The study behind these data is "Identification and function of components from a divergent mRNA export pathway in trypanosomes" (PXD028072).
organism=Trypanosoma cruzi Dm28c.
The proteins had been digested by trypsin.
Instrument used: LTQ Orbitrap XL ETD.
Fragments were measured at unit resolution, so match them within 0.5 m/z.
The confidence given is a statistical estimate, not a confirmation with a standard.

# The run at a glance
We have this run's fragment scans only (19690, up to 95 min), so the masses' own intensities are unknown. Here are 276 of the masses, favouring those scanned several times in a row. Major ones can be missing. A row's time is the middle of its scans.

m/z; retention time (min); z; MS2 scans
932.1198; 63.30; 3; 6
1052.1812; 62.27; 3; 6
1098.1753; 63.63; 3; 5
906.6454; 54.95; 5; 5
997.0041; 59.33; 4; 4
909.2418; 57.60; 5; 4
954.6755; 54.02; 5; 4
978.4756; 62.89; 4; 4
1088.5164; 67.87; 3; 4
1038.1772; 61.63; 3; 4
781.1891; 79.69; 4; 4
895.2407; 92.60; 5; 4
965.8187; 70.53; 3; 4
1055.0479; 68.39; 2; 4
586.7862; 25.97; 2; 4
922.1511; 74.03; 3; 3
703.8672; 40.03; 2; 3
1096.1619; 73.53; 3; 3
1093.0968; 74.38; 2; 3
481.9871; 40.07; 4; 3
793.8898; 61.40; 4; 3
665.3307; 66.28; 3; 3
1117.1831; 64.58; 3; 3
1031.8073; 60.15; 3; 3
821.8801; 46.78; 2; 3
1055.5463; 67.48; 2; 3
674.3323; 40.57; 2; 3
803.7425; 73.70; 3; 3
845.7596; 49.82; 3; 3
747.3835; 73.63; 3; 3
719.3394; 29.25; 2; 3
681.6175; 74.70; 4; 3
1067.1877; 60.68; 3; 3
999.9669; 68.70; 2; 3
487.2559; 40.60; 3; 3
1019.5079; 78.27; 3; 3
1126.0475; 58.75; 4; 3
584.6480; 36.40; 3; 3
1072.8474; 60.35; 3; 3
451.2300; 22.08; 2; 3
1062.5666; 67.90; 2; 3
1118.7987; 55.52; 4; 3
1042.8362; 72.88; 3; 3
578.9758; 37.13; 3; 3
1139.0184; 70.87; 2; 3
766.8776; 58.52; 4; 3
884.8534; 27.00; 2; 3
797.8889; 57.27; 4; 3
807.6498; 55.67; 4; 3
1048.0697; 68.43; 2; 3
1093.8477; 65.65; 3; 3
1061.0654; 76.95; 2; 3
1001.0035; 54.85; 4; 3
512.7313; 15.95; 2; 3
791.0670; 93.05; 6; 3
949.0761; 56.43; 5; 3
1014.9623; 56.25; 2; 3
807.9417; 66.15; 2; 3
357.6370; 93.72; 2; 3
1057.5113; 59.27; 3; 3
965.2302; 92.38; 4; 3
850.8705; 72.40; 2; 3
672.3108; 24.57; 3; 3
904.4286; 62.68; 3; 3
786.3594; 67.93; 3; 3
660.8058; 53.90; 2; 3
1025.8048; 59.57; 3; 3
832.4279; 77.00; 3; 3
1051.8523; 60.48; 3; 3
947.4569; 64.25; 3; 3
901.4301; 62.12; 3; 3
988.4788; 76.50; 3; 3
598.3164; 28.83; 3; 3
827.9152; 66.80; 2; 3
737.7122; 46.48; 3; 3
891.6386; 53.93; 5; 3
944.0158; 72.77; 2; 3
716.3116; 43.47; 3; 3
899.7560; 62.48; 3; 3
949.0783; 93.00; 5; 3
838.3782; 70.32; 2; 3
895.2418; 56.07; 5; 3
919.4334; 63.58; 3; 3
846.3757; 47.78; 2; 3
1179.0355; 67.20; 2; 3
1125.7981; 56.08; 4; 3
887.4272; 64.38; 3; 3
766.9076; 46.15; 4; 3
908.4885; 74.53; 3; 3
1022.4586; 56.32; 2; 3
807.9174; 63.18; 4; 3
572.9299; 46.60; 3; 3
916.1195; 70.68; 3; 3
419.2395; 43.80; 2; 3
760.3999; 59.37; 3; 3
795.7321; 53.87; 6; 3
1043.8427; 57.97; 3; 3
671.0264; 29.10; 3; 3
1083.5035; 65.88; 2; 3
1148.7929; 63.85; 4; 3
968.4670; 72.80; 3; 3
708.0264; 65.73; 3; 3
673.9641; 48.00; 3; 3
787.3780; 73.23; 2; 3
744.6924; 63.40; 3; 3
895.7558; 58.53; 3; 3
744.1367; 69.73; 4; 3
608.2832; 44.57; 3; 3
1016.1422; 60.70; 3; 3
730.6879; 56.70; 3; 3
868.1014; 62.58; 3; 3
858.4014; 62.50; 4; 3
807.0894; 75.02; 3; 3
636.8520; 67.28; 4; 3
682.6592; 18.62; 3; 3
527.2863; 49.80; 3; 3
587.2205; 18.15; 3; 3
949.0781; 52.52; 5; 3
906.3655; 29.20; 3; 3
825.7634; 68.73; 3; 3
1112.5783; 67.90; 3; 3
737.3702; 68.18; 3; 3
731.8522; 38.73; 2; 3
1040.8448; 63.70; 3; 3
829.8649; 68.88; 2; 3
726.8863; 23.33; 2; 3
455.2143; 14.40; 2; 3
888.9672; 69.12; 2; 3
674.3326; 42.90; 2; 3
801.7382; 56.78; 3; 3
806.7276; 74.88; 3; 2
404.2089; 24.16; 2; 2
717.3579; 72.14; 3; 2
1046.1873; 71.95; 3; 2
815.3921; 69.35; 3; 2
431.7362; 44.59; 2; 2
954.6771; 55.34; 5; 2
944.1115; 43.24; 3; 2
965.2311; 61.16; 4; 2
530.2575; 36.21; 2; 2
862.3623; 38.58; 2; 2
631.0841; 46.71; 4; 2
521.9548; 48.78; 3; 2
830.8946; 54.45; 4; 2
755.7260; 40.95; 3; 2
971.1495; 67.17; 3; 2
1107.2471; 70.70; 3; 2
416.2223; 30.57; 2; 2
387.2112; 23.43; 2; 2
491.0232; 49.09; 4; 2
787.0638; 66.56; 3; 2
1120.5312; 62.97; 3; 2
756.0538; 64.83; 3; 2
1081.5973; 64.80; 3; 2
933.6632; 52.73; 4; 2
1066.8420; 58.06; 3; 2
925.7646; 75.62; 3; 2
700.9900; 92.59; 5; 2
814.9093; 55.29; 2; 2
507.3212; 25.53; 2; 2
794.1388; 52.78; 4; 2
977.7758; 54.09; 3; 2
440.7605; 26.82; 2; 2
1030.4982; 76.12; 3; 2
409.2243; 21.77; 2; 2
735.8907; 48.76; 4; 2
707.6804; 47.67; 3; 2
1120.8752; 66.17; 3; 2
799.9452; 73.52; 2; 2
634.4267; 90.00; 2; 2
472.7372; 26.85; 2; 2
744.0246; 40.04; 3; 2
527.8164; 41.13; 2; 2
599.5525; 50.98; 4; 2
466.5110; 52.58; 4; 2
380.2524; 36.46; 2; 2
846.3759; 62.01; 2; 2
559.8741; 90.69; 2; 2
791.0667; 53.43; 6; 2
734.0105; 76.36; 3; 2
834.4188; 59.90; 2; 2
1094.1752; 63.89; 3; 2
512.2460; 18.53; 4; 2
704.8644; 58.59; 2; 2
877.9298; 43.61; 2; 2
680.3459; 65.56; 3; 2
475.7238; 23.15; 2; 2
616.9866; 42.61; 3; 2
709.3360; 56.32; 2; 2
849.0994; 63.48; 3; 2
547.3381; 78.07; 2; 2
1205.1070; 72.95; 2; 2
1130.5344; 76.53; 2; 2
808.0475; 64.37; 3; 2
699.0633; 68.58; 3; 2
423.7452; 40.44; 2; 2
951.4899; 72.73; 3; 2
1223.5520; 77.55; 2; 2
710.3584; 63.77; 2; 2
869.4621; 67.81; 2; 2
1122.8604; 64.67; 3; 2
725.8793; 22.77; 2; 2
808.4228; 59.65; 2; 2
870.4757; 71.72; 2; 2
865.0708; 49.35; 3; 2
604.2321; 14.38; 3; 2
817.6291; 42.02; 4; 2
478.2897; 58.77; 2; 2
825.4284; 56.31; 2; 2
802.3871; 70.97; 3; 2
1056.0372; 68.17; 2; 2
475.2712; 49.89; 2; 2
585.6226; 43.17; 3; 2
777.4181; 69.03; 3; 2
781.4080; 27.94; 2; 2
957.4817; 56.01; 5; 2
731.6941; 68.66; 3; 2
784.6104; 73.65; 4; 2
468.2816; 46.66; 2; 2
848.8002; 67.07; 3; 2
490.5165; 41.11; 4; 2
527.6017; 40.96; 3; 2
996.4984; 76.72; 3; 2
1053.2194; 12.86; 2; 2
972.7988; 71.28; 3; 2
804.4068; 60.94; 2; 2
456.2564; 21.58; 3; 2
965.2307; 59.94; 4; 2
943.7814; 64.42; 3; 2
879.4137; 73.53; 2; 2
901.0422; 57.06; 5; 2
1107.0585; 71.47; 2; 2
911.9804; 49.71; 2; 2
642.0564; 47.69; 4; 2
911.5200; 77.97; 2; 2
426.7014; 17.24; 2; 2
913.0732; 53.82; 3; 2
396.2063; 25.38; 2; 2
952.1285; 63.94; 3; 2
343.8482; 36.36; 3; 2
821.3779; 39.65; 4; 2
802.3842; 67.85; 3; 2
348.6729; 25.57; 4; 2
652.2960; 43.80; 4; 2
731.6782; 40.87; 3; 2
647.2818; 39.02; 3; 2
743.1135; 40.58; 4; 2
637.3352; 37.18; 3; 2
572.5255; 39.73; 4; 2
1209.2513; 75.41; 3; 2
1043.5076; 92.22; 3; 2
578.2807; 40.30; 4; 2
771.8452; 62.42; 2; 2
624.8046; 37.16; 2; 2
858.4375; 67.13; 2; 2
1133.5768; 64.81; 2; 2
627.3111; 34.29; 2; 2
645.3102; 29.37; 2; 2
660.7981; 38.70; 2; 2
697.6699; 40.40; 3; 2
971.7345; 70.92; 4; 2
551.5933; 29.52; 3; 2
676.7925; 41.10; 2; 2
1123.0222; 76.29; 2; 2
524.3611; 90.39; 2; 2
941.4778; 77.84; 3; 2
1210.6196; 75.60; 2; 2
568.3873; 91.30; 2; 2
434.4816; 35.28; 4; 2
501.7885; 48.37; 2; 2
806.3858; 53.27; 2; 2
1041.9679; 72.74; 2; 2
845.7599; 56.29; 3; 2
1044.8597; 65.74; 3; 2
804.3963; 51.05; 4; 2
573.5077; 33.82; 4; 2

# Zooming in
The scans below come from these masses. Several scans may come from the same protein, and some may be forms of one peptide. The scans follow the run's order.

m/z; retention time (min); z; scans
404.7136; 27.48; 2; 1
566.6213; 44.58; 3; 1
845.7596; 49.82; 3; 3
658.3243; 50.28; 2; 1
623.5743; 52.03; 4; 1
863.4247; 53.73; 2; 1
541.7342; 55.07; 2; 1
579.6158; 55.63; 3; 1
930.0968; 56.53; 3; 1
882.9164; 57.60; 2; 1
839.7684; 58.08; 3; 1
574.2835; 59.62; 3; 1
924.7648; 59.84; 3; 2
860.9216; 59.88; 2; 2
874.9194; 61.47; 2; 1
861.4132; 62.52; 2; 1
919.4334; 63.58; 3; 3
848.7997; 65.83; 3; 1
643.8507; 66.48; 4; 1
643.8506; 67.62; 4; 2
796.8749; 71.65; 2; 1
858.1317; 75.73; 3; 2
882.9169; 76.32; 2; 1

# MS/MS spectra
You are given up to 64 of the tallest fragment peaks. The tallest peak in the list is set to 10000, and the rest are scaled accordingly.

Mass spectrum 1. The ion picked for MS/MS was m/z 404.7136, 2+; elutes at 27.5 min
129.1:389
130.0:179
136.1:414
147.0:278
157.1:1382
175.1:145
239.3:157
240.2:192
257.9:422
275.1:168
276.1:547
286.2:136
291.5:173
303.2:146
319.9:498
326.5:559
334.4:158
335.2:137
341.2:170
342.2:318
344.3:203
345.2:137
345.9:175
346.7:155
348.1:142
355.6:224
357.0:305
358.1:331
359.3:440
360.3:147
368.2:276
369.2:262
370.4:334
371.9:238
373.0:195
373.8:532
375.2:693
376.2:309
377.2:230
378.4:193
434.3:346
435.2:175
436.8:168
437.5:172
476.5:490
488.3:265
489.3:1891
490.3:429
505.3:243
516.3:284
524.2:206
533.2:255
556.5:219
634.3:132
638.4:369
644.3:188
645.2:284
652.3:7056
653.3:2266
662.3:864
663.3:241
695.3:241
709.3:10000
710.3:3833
Candidate peptides:
* VGYNVEK, very strong
Fragment annotation: y6 (709.3), y5 (652.3), y6 isotope (710.3), y5 isotope (653.3), y4 (489.3), b2 (157.1), b6 (662.3), y3 (375.2), y2 (276.1), y4 isotope (490.3), immonium Y (136.1), b4 (434.3), b5-NH3 (516.3), b6-NH3 (645.2), y1 (147.0), b5 (533.2), b6 isotope (663.3)

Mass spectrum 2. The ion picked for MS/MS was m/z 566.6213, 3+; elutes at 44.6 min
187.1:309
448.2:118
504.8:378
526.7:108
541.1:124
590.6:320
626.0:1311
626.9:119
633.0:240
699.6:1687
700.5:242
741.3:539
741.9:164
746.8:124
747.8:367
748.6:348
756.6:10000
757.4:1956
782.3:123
Candidate peptides:
* SVNFAQERYDEIVK, strong
Fragment annotation: y12(2+) (756.6), y11(2+) (699.6), y10(2+) (626.0), y12(3+) (504.8), y9(2+) (590.6), b2 (187.1), b4 (448.2)

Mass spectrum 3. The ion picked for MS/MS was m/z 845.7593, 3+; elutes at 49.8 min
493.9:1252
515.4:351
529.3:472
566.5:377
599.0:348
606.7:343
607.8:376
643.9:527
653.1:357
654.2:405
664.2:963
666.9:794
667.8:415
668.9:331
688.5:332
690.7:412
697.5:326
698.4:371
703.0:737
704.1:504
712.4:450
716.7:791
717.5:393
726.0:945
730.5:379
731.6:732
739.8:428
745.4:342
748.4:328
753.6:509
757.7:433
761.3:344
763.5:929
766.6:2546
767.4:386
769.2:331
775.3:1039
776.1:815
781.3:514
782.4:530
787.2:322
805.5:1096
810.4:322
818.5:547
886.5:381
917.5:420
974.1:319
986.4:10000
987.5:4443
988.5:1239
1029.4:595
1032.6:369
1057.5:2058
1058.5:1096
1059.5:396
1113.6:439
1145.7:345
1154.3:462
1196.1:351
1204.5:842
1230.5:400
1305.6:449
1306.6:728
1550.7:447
Candidate peptides:
* VETGTM(+15.99)KPGDVVTFAPANVT(+27.99)TEVK, weak
* VETGTM(+15.99)KPGDVVTFAPANVTT(+27.99)EVK, weak
Fragment annotation for the leading candidate: y9 (986.4), y9 isotope (987.5), b15-H2O(2+) (766.6), y10 (1057.5), y9(2+) (493.9), y10 isotope (1058.5), b15(2+) (775.3), b7 (763.5), y11 (1204.5), y13(2+) (703.0), y7 (818.5), y22(2+) (1154.3), y12 (1305.6), b14(2+) (739.8), b9 (917.5), b12 (1230.5), b7-H2O (745.4)

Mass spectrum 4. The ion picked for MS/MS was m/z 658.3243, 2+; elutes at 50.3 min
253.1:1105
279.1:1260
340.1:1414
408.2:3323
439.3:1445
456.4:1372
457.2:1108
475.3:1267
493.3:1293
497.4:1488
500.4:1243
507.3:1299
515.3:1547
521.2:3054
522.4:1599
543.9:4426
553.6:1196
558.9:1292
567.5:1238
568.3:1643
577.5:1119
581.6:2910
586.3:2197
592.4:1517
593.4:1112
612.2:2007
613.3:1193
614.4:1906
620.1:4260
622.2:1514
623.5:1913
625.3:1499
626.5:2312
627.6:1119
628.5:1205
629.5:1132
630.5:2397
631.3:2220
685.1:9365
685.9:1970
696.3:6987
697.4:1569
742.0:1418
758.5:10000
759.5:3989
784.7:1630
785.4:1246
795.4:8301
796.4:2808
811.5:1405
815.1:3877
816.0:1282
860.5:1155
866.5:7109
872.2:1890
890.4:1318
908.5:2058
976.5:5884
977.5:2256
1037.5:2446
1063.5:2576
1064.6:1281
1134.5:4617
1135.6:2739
Candidate peptides:
* YDEIVKEVSAY, very strong
Fragment annotation: y7 (795.4), y6 (696.3), b8 (976.5), b10 (1134.5), b5 (620.1), b3 (408.2), b4 (521.2), y7 isotope (796.4), b9 (1063.5), y9 (1037.5), b8 isotope (977.5), y8 (908.5), y5 (568.3), y6 isotope (697.4), y4 (439.3), y3 (340.1), y8-H2O (890.4), a4 (493.3), b9 isotope (1064.6), b2 (279.1), b7-NH3 (860.5), y2 (253.1)

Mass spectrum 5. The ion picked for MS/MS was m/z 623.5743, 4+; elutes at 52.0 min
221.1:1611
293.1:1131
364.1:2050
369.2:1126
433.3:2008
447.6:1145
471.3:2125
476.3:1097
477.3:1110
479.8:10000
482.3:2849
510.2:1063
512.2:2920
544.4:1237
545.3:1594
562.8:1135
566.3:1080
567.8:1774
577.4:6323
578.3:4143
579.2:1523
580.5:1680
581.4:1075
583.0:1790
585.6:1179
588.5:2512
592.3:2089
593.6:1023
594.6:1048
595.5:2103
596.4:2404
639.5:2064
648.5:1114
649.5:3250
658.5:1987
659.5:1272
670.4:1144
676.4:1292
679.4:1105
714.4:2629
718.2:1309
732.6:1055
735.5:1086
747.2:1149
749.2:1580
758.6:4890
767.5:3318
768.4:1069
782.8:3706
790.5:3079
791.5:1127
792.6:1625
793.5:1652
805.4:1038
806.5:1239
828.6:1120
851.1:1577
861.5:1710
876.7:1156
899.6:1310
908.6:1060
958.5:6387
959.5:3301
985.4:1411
Candidate peptides:
* VETGTMKPGDVVTFAPANVTTEVK, strong
Fragment annotation: y9(2+) (479.8), y9 (958.5), y5 (577.4), b15-H2O(2+) (758.6), b15(2+) (767.5), y9 isotope (959.5), b13-H2O(2+) (649.5), y7 (790.5), y12(2+) (639.5), b13(2+) or y6-H2O (658.5), y8 (861.5), y6 (676.4), y7 isotope (791.5), b4-H2O (369.2), y4 (476.3), b18(2+) (908.6)

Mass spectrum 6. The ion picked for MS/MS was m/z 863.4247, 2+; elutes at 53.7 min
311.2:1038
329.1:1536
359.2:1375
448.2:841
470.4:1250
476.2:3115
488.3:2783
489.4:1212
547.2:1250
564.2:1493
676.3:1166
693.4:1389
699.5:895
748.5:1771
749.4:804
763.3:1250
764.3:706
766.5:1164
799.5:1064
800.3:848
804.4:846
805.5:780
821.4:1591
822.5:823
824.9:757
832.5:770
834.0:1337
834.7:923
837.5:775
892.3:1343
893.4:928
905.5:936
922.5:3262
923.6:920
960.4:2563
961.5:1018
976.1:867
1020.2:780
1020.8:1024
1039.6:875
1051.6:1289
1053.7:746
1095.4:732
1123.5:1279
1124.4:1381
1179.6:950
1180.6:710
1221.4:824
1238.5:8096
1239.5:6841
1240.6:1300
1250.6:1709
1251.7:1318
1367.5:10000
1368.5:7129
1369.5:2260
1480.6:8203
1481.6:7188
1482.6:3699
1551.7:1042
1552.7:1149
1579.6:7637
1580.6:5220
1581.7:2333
Candidate peptides:
* (+27.99)-SVNFAQERYDEIVK, strong
Fragment annotation: b11 (1367.5), b12 (1480.6), b10 (1238.5), b13 (1579.6), b12 isotope (1481.6), b11 isotope (1368.5), b10 isotope (1239.5), b13 isotope (1580.6), y7 (922.5), b4 (476.2), y4 (488.3), b8 (960.4), y10 (1250.6), b3 (329.1), y3 (359.2), y10 isotope (1251.7), y8 (1051.6), b9 (1123.5), b5 (547.2), y4 isotope (489.4), y6 (766.5), a13 (1551.7), b3-H2O (311.2), b8 isotope (961.5), y9 (1179.6), y7-NH3 (905.5), y7 isotope (923.6), y11(2+) (699.5), b7 (804.4), a4 (448.2), b10-NH3 (1221.4), a9 (1095.4), y9 isotope (1180.6)

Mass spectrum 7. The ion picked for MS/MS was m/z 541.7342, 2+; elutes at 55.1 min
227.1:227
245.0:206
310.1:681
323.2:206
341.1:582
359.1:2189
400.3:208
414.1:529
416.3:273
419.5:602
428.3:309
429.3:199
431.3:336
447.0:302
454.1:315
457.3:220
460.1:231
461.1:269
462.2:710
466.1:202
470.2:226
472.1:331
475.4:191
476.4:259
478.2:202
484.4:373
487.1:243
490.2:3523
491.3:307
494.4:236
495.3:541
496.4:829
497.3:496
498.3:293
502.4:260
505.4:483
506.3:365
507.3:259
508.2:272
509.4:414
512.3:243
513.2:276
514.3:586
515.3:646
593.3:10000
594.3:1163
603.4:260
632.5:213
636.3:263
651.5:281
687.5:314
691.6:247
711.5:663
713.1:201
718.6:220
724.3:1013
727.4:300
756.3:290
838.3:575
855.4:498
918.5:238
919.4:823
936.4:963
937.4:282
Candidate peptides:
* (+27.99)-SENMPWYK, moderate
* S(+27.99)ENMPWYK, very weak
Fragment annotation for the leading candidate: y4 (593.3), b4 (490.2), b3 (359.1), y4 isotope (594.3), y5 (724.3), b7 (936.4), y3 (496.4), b7-NH3 (919.4), a4 (462.2), y2 (310.1), b3-H2O (341.1), y6 (838.3), b4-H2O (472.1), b4 isotope (491.3), b6-NH3 (756.3), b7 isotope (937.4), b2-H2O (227.1), b2 (245.0)

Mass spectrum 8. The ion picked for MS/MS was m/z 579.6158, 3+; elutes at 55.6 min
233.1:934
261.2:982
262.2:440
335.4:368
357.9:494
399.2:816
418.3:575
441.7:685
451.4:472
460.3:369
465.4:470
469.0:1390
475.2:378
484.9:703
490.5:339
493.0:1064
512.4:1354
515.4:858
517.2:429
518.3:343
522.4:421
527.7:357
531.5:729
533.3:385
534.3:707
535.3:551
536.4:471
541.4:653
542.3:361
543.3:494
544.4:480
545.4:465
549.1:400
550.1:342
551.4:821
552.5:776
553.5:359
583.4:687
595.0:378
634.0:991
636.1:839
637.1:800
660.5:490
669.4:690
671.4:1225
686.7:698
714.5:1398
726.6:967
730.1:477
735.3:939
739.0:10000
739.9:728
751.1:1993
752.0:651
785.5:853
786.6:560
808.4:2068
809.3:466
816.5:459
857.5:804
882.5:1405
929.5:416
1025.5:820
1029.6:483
Candidate peptides:
* FIPISGWQGDNM(+15.99)IDK, very strong
Fragment annotation: y13(2+) (739.0), y7 (808.4), y6 (751.1), y8(2+) (469.0), y11(2+) (634.0), b2 (261.2), a2 (233.1), y5 (636.1), b10(2+) (551.4), y6 isotope (752.0), y7 isotope (809.3), b8 (929.5)

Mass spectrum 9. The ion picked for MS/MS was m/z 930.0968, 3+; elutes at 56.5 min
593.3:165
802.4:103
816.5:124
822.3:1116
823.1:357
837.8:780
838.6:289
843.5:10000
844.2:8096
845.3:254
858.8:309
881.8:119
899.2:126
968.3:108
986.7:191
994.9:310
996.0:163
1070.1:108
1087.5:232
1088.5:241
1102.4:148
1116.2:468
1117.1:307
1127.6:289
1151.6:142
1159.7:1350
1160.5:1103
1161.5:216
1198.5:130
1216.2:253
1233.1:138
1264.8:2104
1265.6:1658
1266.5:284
Against scan 8, the neutral mass is about 1051.44 Da heavier. Shifted by that mass, divided by the ion's charge: scan 8's y8(2+) to 994.9 (y16(2+) here), y11(2+) to 1159.7 (y19(2+) here), y13(2+) to 1264.8 (y21(2+) here).
Candidate peptides:
* FIPISGWQGDNM(+15.99)IDKSENM(+15.99)PWYK, very strong
Fragment annotation: y21(3+) (843.5), y13(2+) (844.2), y21(2+) (1264.8), y19(2+) (1159.7), y18(2+) (1116.2), y16(2+) (994.9), y20(2+) (1216.2), y17(2+) (1087.5)

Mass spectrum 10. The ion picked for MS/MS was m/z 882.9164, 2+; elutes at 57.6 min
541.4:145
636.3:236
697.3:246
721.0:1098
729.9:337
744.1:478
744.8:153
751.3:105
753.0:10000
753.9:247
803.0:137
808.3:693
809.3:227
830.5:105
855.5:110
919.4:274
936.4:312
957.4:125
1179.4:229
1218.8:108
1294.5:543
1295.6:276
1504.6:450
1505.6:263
Against scan 8, the neutral mass is about 27.99 Da heavier. The peaks in common include scan 8's y5, y6 and y7. Shifted by that mass, divided by the ion's charge: that scan's b8 to 957.4, y13(2+) to 753.0.
Candidate peptides:
* FIPIS(+27.99)GWQGDNM(+15.99)IDK, strong
Fragment annotation: y13(2+) (753.0), y7 (808.3), y11 (1294.5), y13 (1504.6), y8 (936.4), y11 isotope (1295.6), y8-NH3 (919.4), y13 isotope (1505.6), y5 (636.3), y10 (1179.4), b8 (957.4), y6 (751.3)

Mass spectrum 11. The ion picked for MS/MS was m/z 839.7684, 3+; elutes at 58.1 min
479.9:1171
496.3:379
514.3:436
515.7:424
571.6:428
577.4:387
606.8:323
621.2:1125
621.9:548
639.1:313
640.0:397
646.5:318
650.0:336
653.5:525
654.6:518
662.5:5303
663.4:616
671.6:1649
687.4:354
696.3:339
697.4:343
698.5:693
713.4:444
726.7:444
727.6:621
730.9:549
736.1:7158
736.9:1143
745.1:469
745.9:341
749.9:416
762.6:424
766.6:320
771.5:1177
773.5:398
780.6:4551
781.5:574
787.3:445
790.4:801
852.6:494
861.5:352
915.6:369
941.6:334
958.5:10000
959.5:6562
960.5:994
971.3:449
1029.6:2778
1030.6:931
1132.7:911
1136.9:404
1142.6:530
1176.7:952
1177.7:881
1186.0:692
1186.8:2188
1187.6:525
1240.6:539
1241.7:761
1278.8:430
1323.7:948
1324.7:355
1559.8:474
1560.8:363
Compared with scan 5, this peptide measures about 26.02 Da heavier. Shared peaks include that scan's y5, y7, y8, y9 and y9(2+). Moved by the same mass, divided by the ion's charge: that scan's b15(2+) to 780.6.
Candidate peptides:
* (+26.02)-VETGTMKPGDVVTFAPANVTTEVK, strong
Fragment annotation: y9 (958.5), b14-H2O(2+) (736.1), y9 isotope (959.5), b13-H2O(2+) (662.5), b15(2+) (780.6), y10 (1029.6), b13(2+) (671.6), b15-H2O(2+) (771.5), y9(2+) (479.9), b12(2+) (621.2), y11 (1176.7), b13-H2O (1323.7), y10 isotope (1030.6), y11 isotope (1177.7), y7 (790.4), b12 (1240.6), b15 (1559.8), b14(2+) (745.1), b5 (514.3), y5 (577.4), b5-H2O (496.3), b15 isotope (1560.8), b13-H2O isotope (1324.7), y8 (861.5)

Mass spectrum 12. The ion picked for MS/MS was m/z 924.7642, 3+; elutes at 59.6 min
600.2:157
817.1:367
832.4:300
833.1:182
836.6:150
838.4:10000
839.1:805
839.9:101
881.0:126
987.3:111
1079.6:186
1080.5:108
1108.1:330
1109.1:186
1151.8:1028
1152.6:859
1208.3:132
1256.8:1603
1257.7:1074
Candidate peptides:
* FIPISGWQGDNMIDKSENM(+15.99)PWYK, weak
* FIPISGWQGDNM(+15.99)IDKSENMPWYK, weak
Fragment annotation for the leading candidate: y21(3+) (838.4), y21(2+) (1256.8), y19(2+) (1151.8), y18(2+) (1108.1)

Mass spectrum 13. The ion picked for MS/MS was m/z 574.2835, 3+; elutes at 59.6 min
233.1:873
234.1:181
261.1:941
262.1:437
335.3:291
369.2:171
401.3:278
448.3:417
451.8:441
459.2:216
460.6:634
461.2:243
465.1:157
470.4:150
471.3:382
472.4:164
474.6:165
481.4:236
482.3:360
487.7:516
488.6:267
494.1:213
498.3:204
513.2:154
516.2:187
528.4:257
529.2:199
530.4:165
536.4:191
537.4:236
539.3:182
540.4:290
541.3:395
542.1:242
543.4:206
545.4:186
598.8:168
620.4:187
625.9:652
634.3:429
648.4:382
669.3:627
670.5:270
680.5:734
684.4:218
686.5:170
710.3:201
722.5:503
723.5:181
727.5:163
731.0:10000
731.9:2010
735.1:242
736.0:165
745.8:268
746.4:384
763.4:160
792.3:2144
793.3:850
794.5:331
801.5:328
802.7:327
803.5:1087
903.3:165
Relative to scan 8, this peptide measures about 16.00 Da lighter. Shared peaks include scan 8's b2. Shifted by that mass, divided by the ion's charge: scan 8's y7 to 792.3, y11(2+) to 625.9, y13(2+) to 731.0.
Candidate peptides:
* FIPISGWQGDNMIDK, very strong
Fragment annotation: y13(2+) (731.0), y7 (792.3), b2 (261.1), a2 (233.1), y7 isotope (793.3), y11(2+) (625.9), b4 (471.3), b7 (801.5), b5-H2O (540.4), b7(2+) (401.3), b4 isotope (472.4)

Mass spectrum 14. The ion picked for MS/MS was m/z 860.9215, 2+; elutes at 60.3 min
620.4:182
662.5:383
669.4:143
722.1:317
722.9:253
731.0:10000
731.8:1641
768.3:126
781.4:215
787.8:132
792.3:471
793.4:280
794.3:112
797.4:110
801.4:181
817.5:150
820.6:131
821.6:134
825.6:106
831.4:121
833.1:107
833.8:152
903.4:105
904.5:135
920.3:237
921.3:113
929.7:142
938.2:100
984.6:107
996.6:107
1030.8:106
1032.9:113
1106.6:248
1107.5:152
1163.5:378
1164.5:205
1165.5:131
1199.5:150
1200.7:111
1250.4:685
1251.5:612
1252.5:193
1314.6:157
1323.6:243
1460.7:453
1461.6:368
Compared with scan 10, this peptide measures about 43.99 Da lighter. Shifted by that mass, divided by the ion's charge: scan 10's y11 to 1250.4, y13 to 1460.7, y13(2+) to 731.0.
Candidate peptides:
* FIPISGWQGDNMIDK, very strong
Fragment annotation: y13(2+) (731.0), y11 (1250.4), y11 isotope (1251.5), y7 (792.3), y13 (1460.7), y10 (1163.5), y13 isotope (1461.6), y7 isotope (793.4), y9 (1106.6), y8 (920.3), y10 isotope (1164.5), y9 isotope (1107.5), y8 isotope (921.3)

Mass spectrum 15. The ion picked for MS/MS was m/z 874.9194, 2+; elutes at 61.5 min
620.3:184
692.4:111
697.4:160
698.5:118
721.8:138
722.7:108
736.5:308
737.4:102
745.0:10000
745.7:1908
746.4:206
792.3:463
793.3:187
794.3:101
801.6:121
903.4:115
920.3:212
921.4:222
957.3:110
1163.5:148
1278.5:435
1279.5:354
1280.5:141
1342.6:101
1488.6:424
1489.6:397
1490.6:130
Against scan 10, the neutral mass is about 15.99 Da lighter. Moved by the same mass: that scan's y5 to 620.3, y7 to 792.3, y8 to 920.3, y11 to 1278.5, y13 to 1488.6.
Candidate peptides:
* FIPIS(+27.99)GWQGDNMIDK, strong
Fragment annotation: y13(2+) (745.0), y7 (792.3), y11 (1278.5), y13 (1488.6), y13 isotope (1489.6), y11 isotope (1279.5), y8 (920.3), y7 isotope (793.3), y5 (620.3)

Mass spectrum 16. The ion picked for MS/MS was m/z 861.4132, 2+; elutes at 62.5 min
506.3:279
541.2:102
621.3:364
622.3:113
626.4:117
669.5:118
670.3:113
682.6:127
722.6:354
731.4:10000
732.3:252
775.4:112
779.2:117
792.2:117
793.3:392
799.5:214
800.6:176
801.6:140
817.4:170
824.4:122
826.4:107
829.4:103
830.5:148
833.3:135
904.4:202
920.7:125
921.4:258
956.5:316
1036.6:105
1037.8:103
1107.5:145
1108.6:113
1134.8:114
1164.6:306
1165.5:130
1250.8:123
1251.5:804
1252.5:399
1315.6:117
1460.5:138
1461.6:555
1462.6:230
Against scan 8, this peptide measures about 15.01 Da lighter. Moved by the same mass, divided by the ion's charge: scan 8's y5 to 621.3, y7 to 793.3, y13(2+) to 731.4.
Candidate peptides:
* FIPISGWQGDN(+0.98)MIDK, strong
Fragment annotation: y13(2+) (731.4), y11 (1251.5), y13 (1461.6), y11 isotope (1252.5), y7 (793.3), y5 (621.3), y13-H2O(2+) (722.6), y10 (1164.6), y4 (506.3), y8 (921.4), y13 isotope (1462.6), y8-NH3 (904.4), y10 isotope (1165.5), y5 isotope (622.3)

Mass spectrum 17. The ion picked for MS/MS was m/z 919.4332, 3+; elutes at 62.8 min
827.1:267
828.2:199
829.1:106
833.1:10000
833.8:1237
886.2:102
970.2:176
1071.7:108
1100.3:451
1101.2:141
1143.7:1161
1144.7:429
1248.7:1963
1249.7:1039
Against scan 9, this peptide measures about 31.99 Da lighter. Shifted by that mass, divided by the ion's charge: scan 9's y18(2+) to 1100.3, y19(2+) to 1143.7, y21(2+) to 1248.7, y21(3+) to 833.1.
Candidate peptides:
* FIPISGWQGDNMIDKSENMPWYK, strong
Fragment annotation: y21(3+) (833.1), y21(2+) (1248.7), y19(2+) (1143.7), y18(2+) (1100.3)

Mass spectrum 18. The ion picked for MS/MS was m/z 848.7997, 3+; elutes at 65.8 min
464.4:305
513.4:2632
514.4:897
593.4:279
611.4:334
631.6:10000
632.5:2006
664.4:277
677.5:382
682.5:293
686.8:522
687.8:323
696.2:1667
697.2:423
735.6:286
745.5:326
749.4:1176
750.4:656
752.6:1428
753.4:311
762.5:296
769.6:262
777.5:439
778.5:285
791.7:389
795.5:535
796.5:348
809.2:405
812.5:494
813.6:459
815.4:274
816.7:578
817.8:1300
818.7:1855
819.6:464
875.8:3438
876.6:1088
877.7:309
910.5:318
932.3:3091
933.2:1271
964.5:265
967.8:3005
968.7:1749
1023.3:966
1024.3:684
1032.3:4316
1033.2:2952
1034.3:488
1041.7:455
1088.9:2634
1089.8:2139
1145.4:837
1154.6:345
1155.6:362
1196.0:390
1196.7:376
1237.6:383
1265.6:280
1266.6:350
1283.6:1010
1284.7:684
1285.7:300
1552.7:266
Candidate peptides:
* GPTLLEALDMLEPPVRPSDKPLR, very strong
Fragment annotation: y11(2+) (631.6), y18(2+) (1032.3), y15(2+) (875.8), y16(2+) (932.3), y17(2+) (967.8), y19(2+) (1088.9), y4 (513.4), y12(2+) (696.2), y13(2+) (752.6), y14(2+) (817.8), b12 (1283.6), y18-H2O(2+) (1023.3), y4 isotope (514.4), y20(2+) (1145.4), b12 isotope (1284.7), y7 (812.5), b10 (1041.7), b8-H2O (777.5), y21(2+) (1196.0), b11 (1154.6), b9 (910.5), b7 (682.5), b8-H2O isotope (778.5), b6-H2O (593.4), b7-H2O (664.4)

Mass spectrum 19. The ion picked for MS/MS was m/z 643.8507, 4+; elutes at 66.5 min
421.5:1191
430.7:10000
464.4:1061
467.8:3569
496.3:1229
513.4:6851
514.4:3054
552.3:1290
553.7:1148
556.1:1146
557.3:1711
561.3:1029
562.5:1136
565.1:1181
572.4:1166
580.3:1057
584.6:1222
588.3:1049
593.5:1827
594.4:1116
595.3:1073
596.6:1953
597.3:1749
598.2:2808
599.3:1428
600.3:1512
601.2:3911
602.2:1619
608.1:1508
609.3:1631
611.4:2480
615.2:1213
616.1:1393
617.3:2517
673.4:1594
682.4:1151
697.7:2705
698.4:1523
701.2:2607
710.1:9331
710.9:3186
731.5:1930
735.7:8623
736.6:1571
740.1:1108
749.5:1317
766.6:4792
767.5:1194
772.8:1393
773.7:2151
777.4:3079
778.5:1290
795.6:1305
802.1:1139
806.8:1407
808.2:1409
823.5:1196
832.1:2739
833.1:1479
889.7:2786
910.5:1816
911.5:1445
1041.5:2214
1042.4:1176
Against scan 18, the neutral mass is about 28.00 Da heavier. Shared peaks include that scan's b7, b9, b10 and y4. Moved by the same mass, divided by the ion's charge: that scan's y12(2+) to 710.1, y13(2+) to 766.6, y14(2+) to 832.1, y15(2+) to 889.7.
Candidate peptides:
* GPTLLEALDMLEPPVRPS(+27.99)DKPLR, moderate
Fragment annotation: y11(3+) (430.7), y12(2+) (710.1), y19(3+) (735.7), y4 (513.4), y13(2+) (766.6), b8-H2O (777.4), y4 isotope (514.4), y15(2+) (889.7), y14(2+) (832.1), b6 (611.4), b10 (1041.5), b9 (910.5), b8 (795.6), b8-H2O isotope (778.5), b10 isotope (1042.4), b7 (682.4)

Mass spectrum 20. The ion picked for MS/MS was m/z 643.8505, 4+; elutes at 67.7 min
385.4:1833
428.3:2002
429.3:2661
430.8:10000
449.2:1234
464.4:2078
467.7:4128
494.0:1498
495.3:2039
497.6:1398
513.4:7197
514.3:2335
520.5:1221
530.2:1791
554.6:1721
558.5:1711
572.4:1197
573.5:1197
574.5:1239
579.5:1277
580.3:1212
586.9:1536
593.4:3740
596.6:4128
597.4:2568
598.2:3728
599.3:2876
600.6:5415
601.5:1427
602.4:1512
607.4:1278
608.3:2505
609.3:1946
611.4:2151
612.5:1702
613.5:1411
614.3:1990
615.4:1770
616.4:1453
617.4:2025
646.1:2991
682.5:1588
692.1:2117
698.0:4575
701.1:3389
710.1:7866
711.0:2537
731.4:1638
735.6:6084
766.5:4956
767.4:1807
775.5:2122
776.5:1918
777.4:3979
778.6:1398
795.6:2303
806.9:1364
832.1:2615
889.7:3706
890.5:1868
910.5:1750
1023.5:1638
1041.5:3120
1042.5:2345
Against scan 18, the neutral mass is about 28.00 Da heavier. The peaks in common include that scan's b7, b9, b10 and y4. Shifted by that mass, divided by the ion's charge: scan 18's y12(2+) to 710.1, y13(2+) to 766.5, y14(2+) to 832.1, y15(2+) to 889.7.
Candidate peptides:
* GPTLLEALDMLEPPVRPS(+27.99)DKPLR, moderate
Fragment annotation: y11(3+) (430.8), y12(2+) (710.1), y4 (513.4), y19(3+) (735.6), y13(2+) (766.5), y18(3+) (698.0), b8-H2O (777.4), y15(3+) or b6-H2O (593.4), y15(2+) (889.7), b10 (1041.5), y14(2+) (832.1), b10 isotope (1042.5), y4 isotope (514.3), b6 or y5-NH3 (611.4), b5-H2O (464.4), y3 (385.4), b9 (910.5), b10-H2O (1023.5), b7 (682.5), b8-H2O isotope (778.6)

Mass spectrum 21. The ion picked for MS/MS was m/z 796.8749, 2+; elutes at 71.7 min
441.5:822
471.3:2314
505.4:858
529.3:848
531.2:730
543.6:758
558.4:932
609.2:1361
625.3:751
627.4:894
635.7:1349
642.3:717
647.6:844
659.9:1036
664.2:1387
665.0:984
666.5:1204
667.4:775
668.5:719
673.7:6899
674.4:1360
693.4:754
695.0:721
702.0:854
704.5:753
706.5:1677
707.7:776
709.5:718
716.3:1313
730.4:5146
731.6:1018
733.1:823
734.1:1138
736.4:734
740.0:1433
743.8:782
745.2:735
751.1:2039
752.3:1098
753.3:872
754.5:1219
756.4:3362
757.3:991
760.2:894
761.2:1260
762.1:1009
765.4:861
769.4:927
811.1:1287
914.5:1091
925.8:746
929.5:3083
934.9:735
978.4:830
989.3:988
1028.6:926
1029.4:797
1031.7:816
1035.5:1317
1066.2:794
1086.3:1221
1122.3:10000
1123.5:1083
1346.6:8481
Against scan 14, the neutral mass is about 128.09 Da lighter. Shifted by that mass: that scan's y7 to 664.2 (y6 here), y9 to 978.4 (y8 here), y10 to 1035.5 (y9 here), y11 to 1122.3 (y10 here).
Candidate peptides:
* FIPISGWQGDNMID, moderate
Fragment annotation: y10 (1122.3), b12 (1346.6), b8 (929.5), b4 (471.3), y6 (664.2), y9 (1035.5), b5 (558.4), y8 (978.4)

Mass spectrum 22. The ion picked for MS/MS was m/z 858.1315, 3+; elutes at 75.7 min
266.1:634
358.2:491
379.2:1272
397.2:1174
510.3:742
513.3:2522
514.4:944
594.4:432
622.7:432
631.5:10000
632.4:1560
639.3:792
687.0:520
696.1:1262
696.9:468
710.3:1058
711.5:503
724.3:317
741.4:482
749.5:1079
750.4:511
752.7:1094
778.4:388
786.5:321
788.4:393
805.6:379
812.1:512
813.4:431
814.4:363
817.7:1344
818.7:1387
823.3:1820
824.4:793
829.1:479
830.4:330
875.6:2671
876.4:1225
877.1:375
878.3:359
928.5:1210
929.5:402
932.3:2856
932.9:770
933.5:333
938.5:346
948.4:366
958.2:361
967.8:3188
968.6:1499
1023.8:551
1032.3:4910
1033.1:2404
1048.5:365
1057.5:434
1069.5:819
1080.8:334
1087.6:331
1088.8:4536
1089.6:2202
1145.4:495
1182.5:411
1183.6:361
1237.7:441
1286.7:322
Relative to scan 18, the neutral mass is about 28.00 Da heavier. The peaks in common include that scan's y11(2+), y13(2+), y14(2+), y15(2+), y16(2+), y17(2+), y18(2+) and y19(2+). Shifted by that mass: that scan's b7 to 710.3, b9 to 938.5, b10 to 1069.5, b11 to 1182.5.
Candidate peptides:
* (+27.99)-GPTLLEALDMLEPPVRPSDKPLR, strong
Fragment annotation: y11(2+) (631.5), y18(2+) (1032.3), y19(2+) (1088.8), y17(2+) (967.8), y16(2+) (932.3), y15(2+) (875.6), y4 (513.3), b8 (823.3), y14(2+) (817.7), b4-H2O (379.2), y12(2+) or b13-H2O(2+) (696.1), b4 (397.2), y13(2+) (752.7), b7 (710.3), y4 isotope (514.4), b10 (1069.5), b8 isotope (824.4), b6 (639.3), b5 (510.3), b3-H2O (266.1), b7 isotope (711.5), y6(2+) (358.2), b11 (1182.5), b11 isotope (1183.6), b9 (938.5)

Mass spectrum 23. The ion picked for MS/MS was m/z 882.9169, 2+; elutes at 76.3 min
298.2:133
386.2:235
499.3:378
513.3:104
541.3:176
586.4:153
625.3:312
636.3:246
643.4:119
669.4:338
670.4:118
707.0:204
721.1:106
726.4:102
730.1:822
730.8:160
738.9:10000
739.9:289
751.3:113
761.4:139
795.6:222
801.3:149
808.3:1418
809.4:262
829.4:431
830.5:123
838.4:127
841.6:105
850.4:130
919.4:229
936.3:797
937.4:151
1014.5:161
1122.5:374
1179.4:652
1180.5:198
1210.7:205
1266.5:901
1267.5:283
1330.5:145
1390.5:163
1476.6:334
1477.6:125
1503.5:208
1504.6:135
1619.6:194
The same precursor as scan 10, but 19 min later. A modification may sit on another residue here, which would move the fragments between the two sites. Recurring here: that scan's y5, y6, y7, y8 and y10.
Candidate peptides:
* (+27.99)-FIPISGWQGDNM(+15.99)IDK, strong
Fragment annotation: y13(2+) (738.9), y7 (808.3), y11 (1266.5), y13-H2O(2+) (730.1), y8 (936.3), y10 (1179.4), b7 (829.4), b4 (499.3), y9 (1122.5), y13 (1476.6), b6-H2O (625.3), y11 isotope (1267.5), y7 isotope (809.4), y5 (636.3), b3 (386.2), y8-NH3 (919.4), y14(2+) (795.6), y10 isotope (1180.5), y8 isotope (937.4), y13 isotope (1477.6), b7 isotope (830.5), y6 (751.3)

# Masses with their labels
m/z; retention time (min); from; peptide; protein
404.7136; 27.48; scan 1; VGYNVEK; Elongation factor 1-alpha (Ef-1-alpha) (V5DGZ5)
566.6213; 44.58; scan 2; SVNFAQERYDEIVK; Elongation factor 1-alpha (Ef-1-alpha) (V5DGZ5)
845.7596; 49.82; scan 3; VETGTM(+15.99)KPGDVVTFAPANVT(+27.99)TEVK (site uncertain); Elongation factor 1-alpha (Ef-1-alpha) (V5DGZ5)
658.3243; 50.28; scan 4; YDEIVKEVSAY; Elongation factor 1-alpha (Ef-1-alpha) (V5DGZ5)
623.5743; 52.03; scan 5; VETGTMKPGDVVTFAPANVTTEVK; Elongation factor 1-alpha (Ef-1-alpha) (V5DGZ5)
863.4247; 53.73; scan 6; (+27.99)-SVNFAQERYDEIVK; Elongation factor 1-alpha (Ef-1-alpha) (V5DGZ5)
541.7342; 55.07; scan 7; (+27.99)-SENMPWYK (site uncertain); Elongation factor 1-alpha (Ef-1-alpha) (V5DGZ5)
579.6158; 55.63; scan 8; FIPISGWQGDNM(+15.99)IDK; Elongation factor 1-alpha (Ef-1-alpha) (V5DGZ5)
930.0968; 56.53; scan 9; FIPISGWQGDNM(+15.99)IDKSENM(+15.99)PWYK; Elongation factor 1-alpha (Ef-1-alpha) (V5DGZ5)
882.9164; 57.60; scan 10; FIPIS(+27.99)GWQGDNM(+15.99)IDK; Elongation factor 1-alpha (Ef-1-alpha) (V5DGZ5)
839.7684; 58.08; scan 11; (+26.02)-VETGTMKPGDVVTFAPANVTTEVK; Elongation factor 1-alpha (Ef-1-alpha) (V5DGZ5)
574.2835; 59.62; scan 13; FIPISGWQGDNMIDK; Elongation factor 1-alpha (Ef-1-alpha) (V5DGZ5)
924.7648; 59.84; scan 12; FIPISGWQGDNMIDKSENM(+15.99)PWYK (site uncertain); Elongation factor 1-alpha (Ef-1-alpha) (V5DGZ5)
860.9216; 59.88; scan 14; FIPISGWQGDNMIDK; Elongation factor 1-alpha (Ef-1-alpha) (V5DGZ5)
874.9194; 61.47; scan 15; FIPIS(+27.99)GWQGDNMIDK; Elongation factor 1-alpha (Ef-1-alpha) (V5DGZ5)
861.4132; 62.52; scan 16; FIPISGWQGDN(+0.98)MIDK; Elongation factor 1-alpha (Ef-1-alpha) (V5DGZ5)
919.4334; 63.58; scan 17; FIPISGWQGDNMIDKSENMPWYK; Elongation factor 1-alpha (Ef-1-alpha) (V5DGZ5)
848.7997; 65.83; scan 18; GPTLLEALDMLEPPVRPSDKPLR; Elongation factor 1-alpha (Ef-1-alpha) (V5DGZ5)
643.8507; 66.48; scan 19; GPTLLEALDMLEPPVRPS(+27.99)DKPLR (uncertain); Elongation factor 1-alpha (Ef-1-alpha) (V5DGZ5), if the peptide is right
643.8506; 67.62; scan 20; GPTLLEALDMLEPPVRPS(+27.99)DKPLR (uncertain); Elongation factor 1-alpha (Ef-1-alpha) (V5DGZ5), if the peptide is right
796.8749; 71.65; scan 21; FIPISGWQGDNMID (uncertain); Elongation factor 1-alpha (Ef-1-alpha) (V5DGZ5), if the peptide is right
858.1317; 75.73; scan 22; (+27.99)-GPTLLEALDMLEPPVRPSDKPLR; Elongation factor 1-alpha (Ef-1-alpha) (V5DGZ5)
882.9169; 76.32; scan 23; (+27.99)-FIPISGWQGDNM(+15.99)IDK; Elongation factor 1-alpha (Ef-1-alpha) (V5DGZ5)

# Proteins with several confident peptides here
- Scans 1, 2, 3, 4, 5, 6, 7, 8, 9, 10, 11, 12, 13, 14, 15, 16, 17, 18, 22 and 23: 8 peptides of Elongation factor 1-alpha (Ef-1-alpha) (TCDM_04654, V5DGZ5). These scans cover residues 159-177, 181-187, 190-235 and 255-278 of its 716 residues. Scans 19, 20 and 21 may belong here too.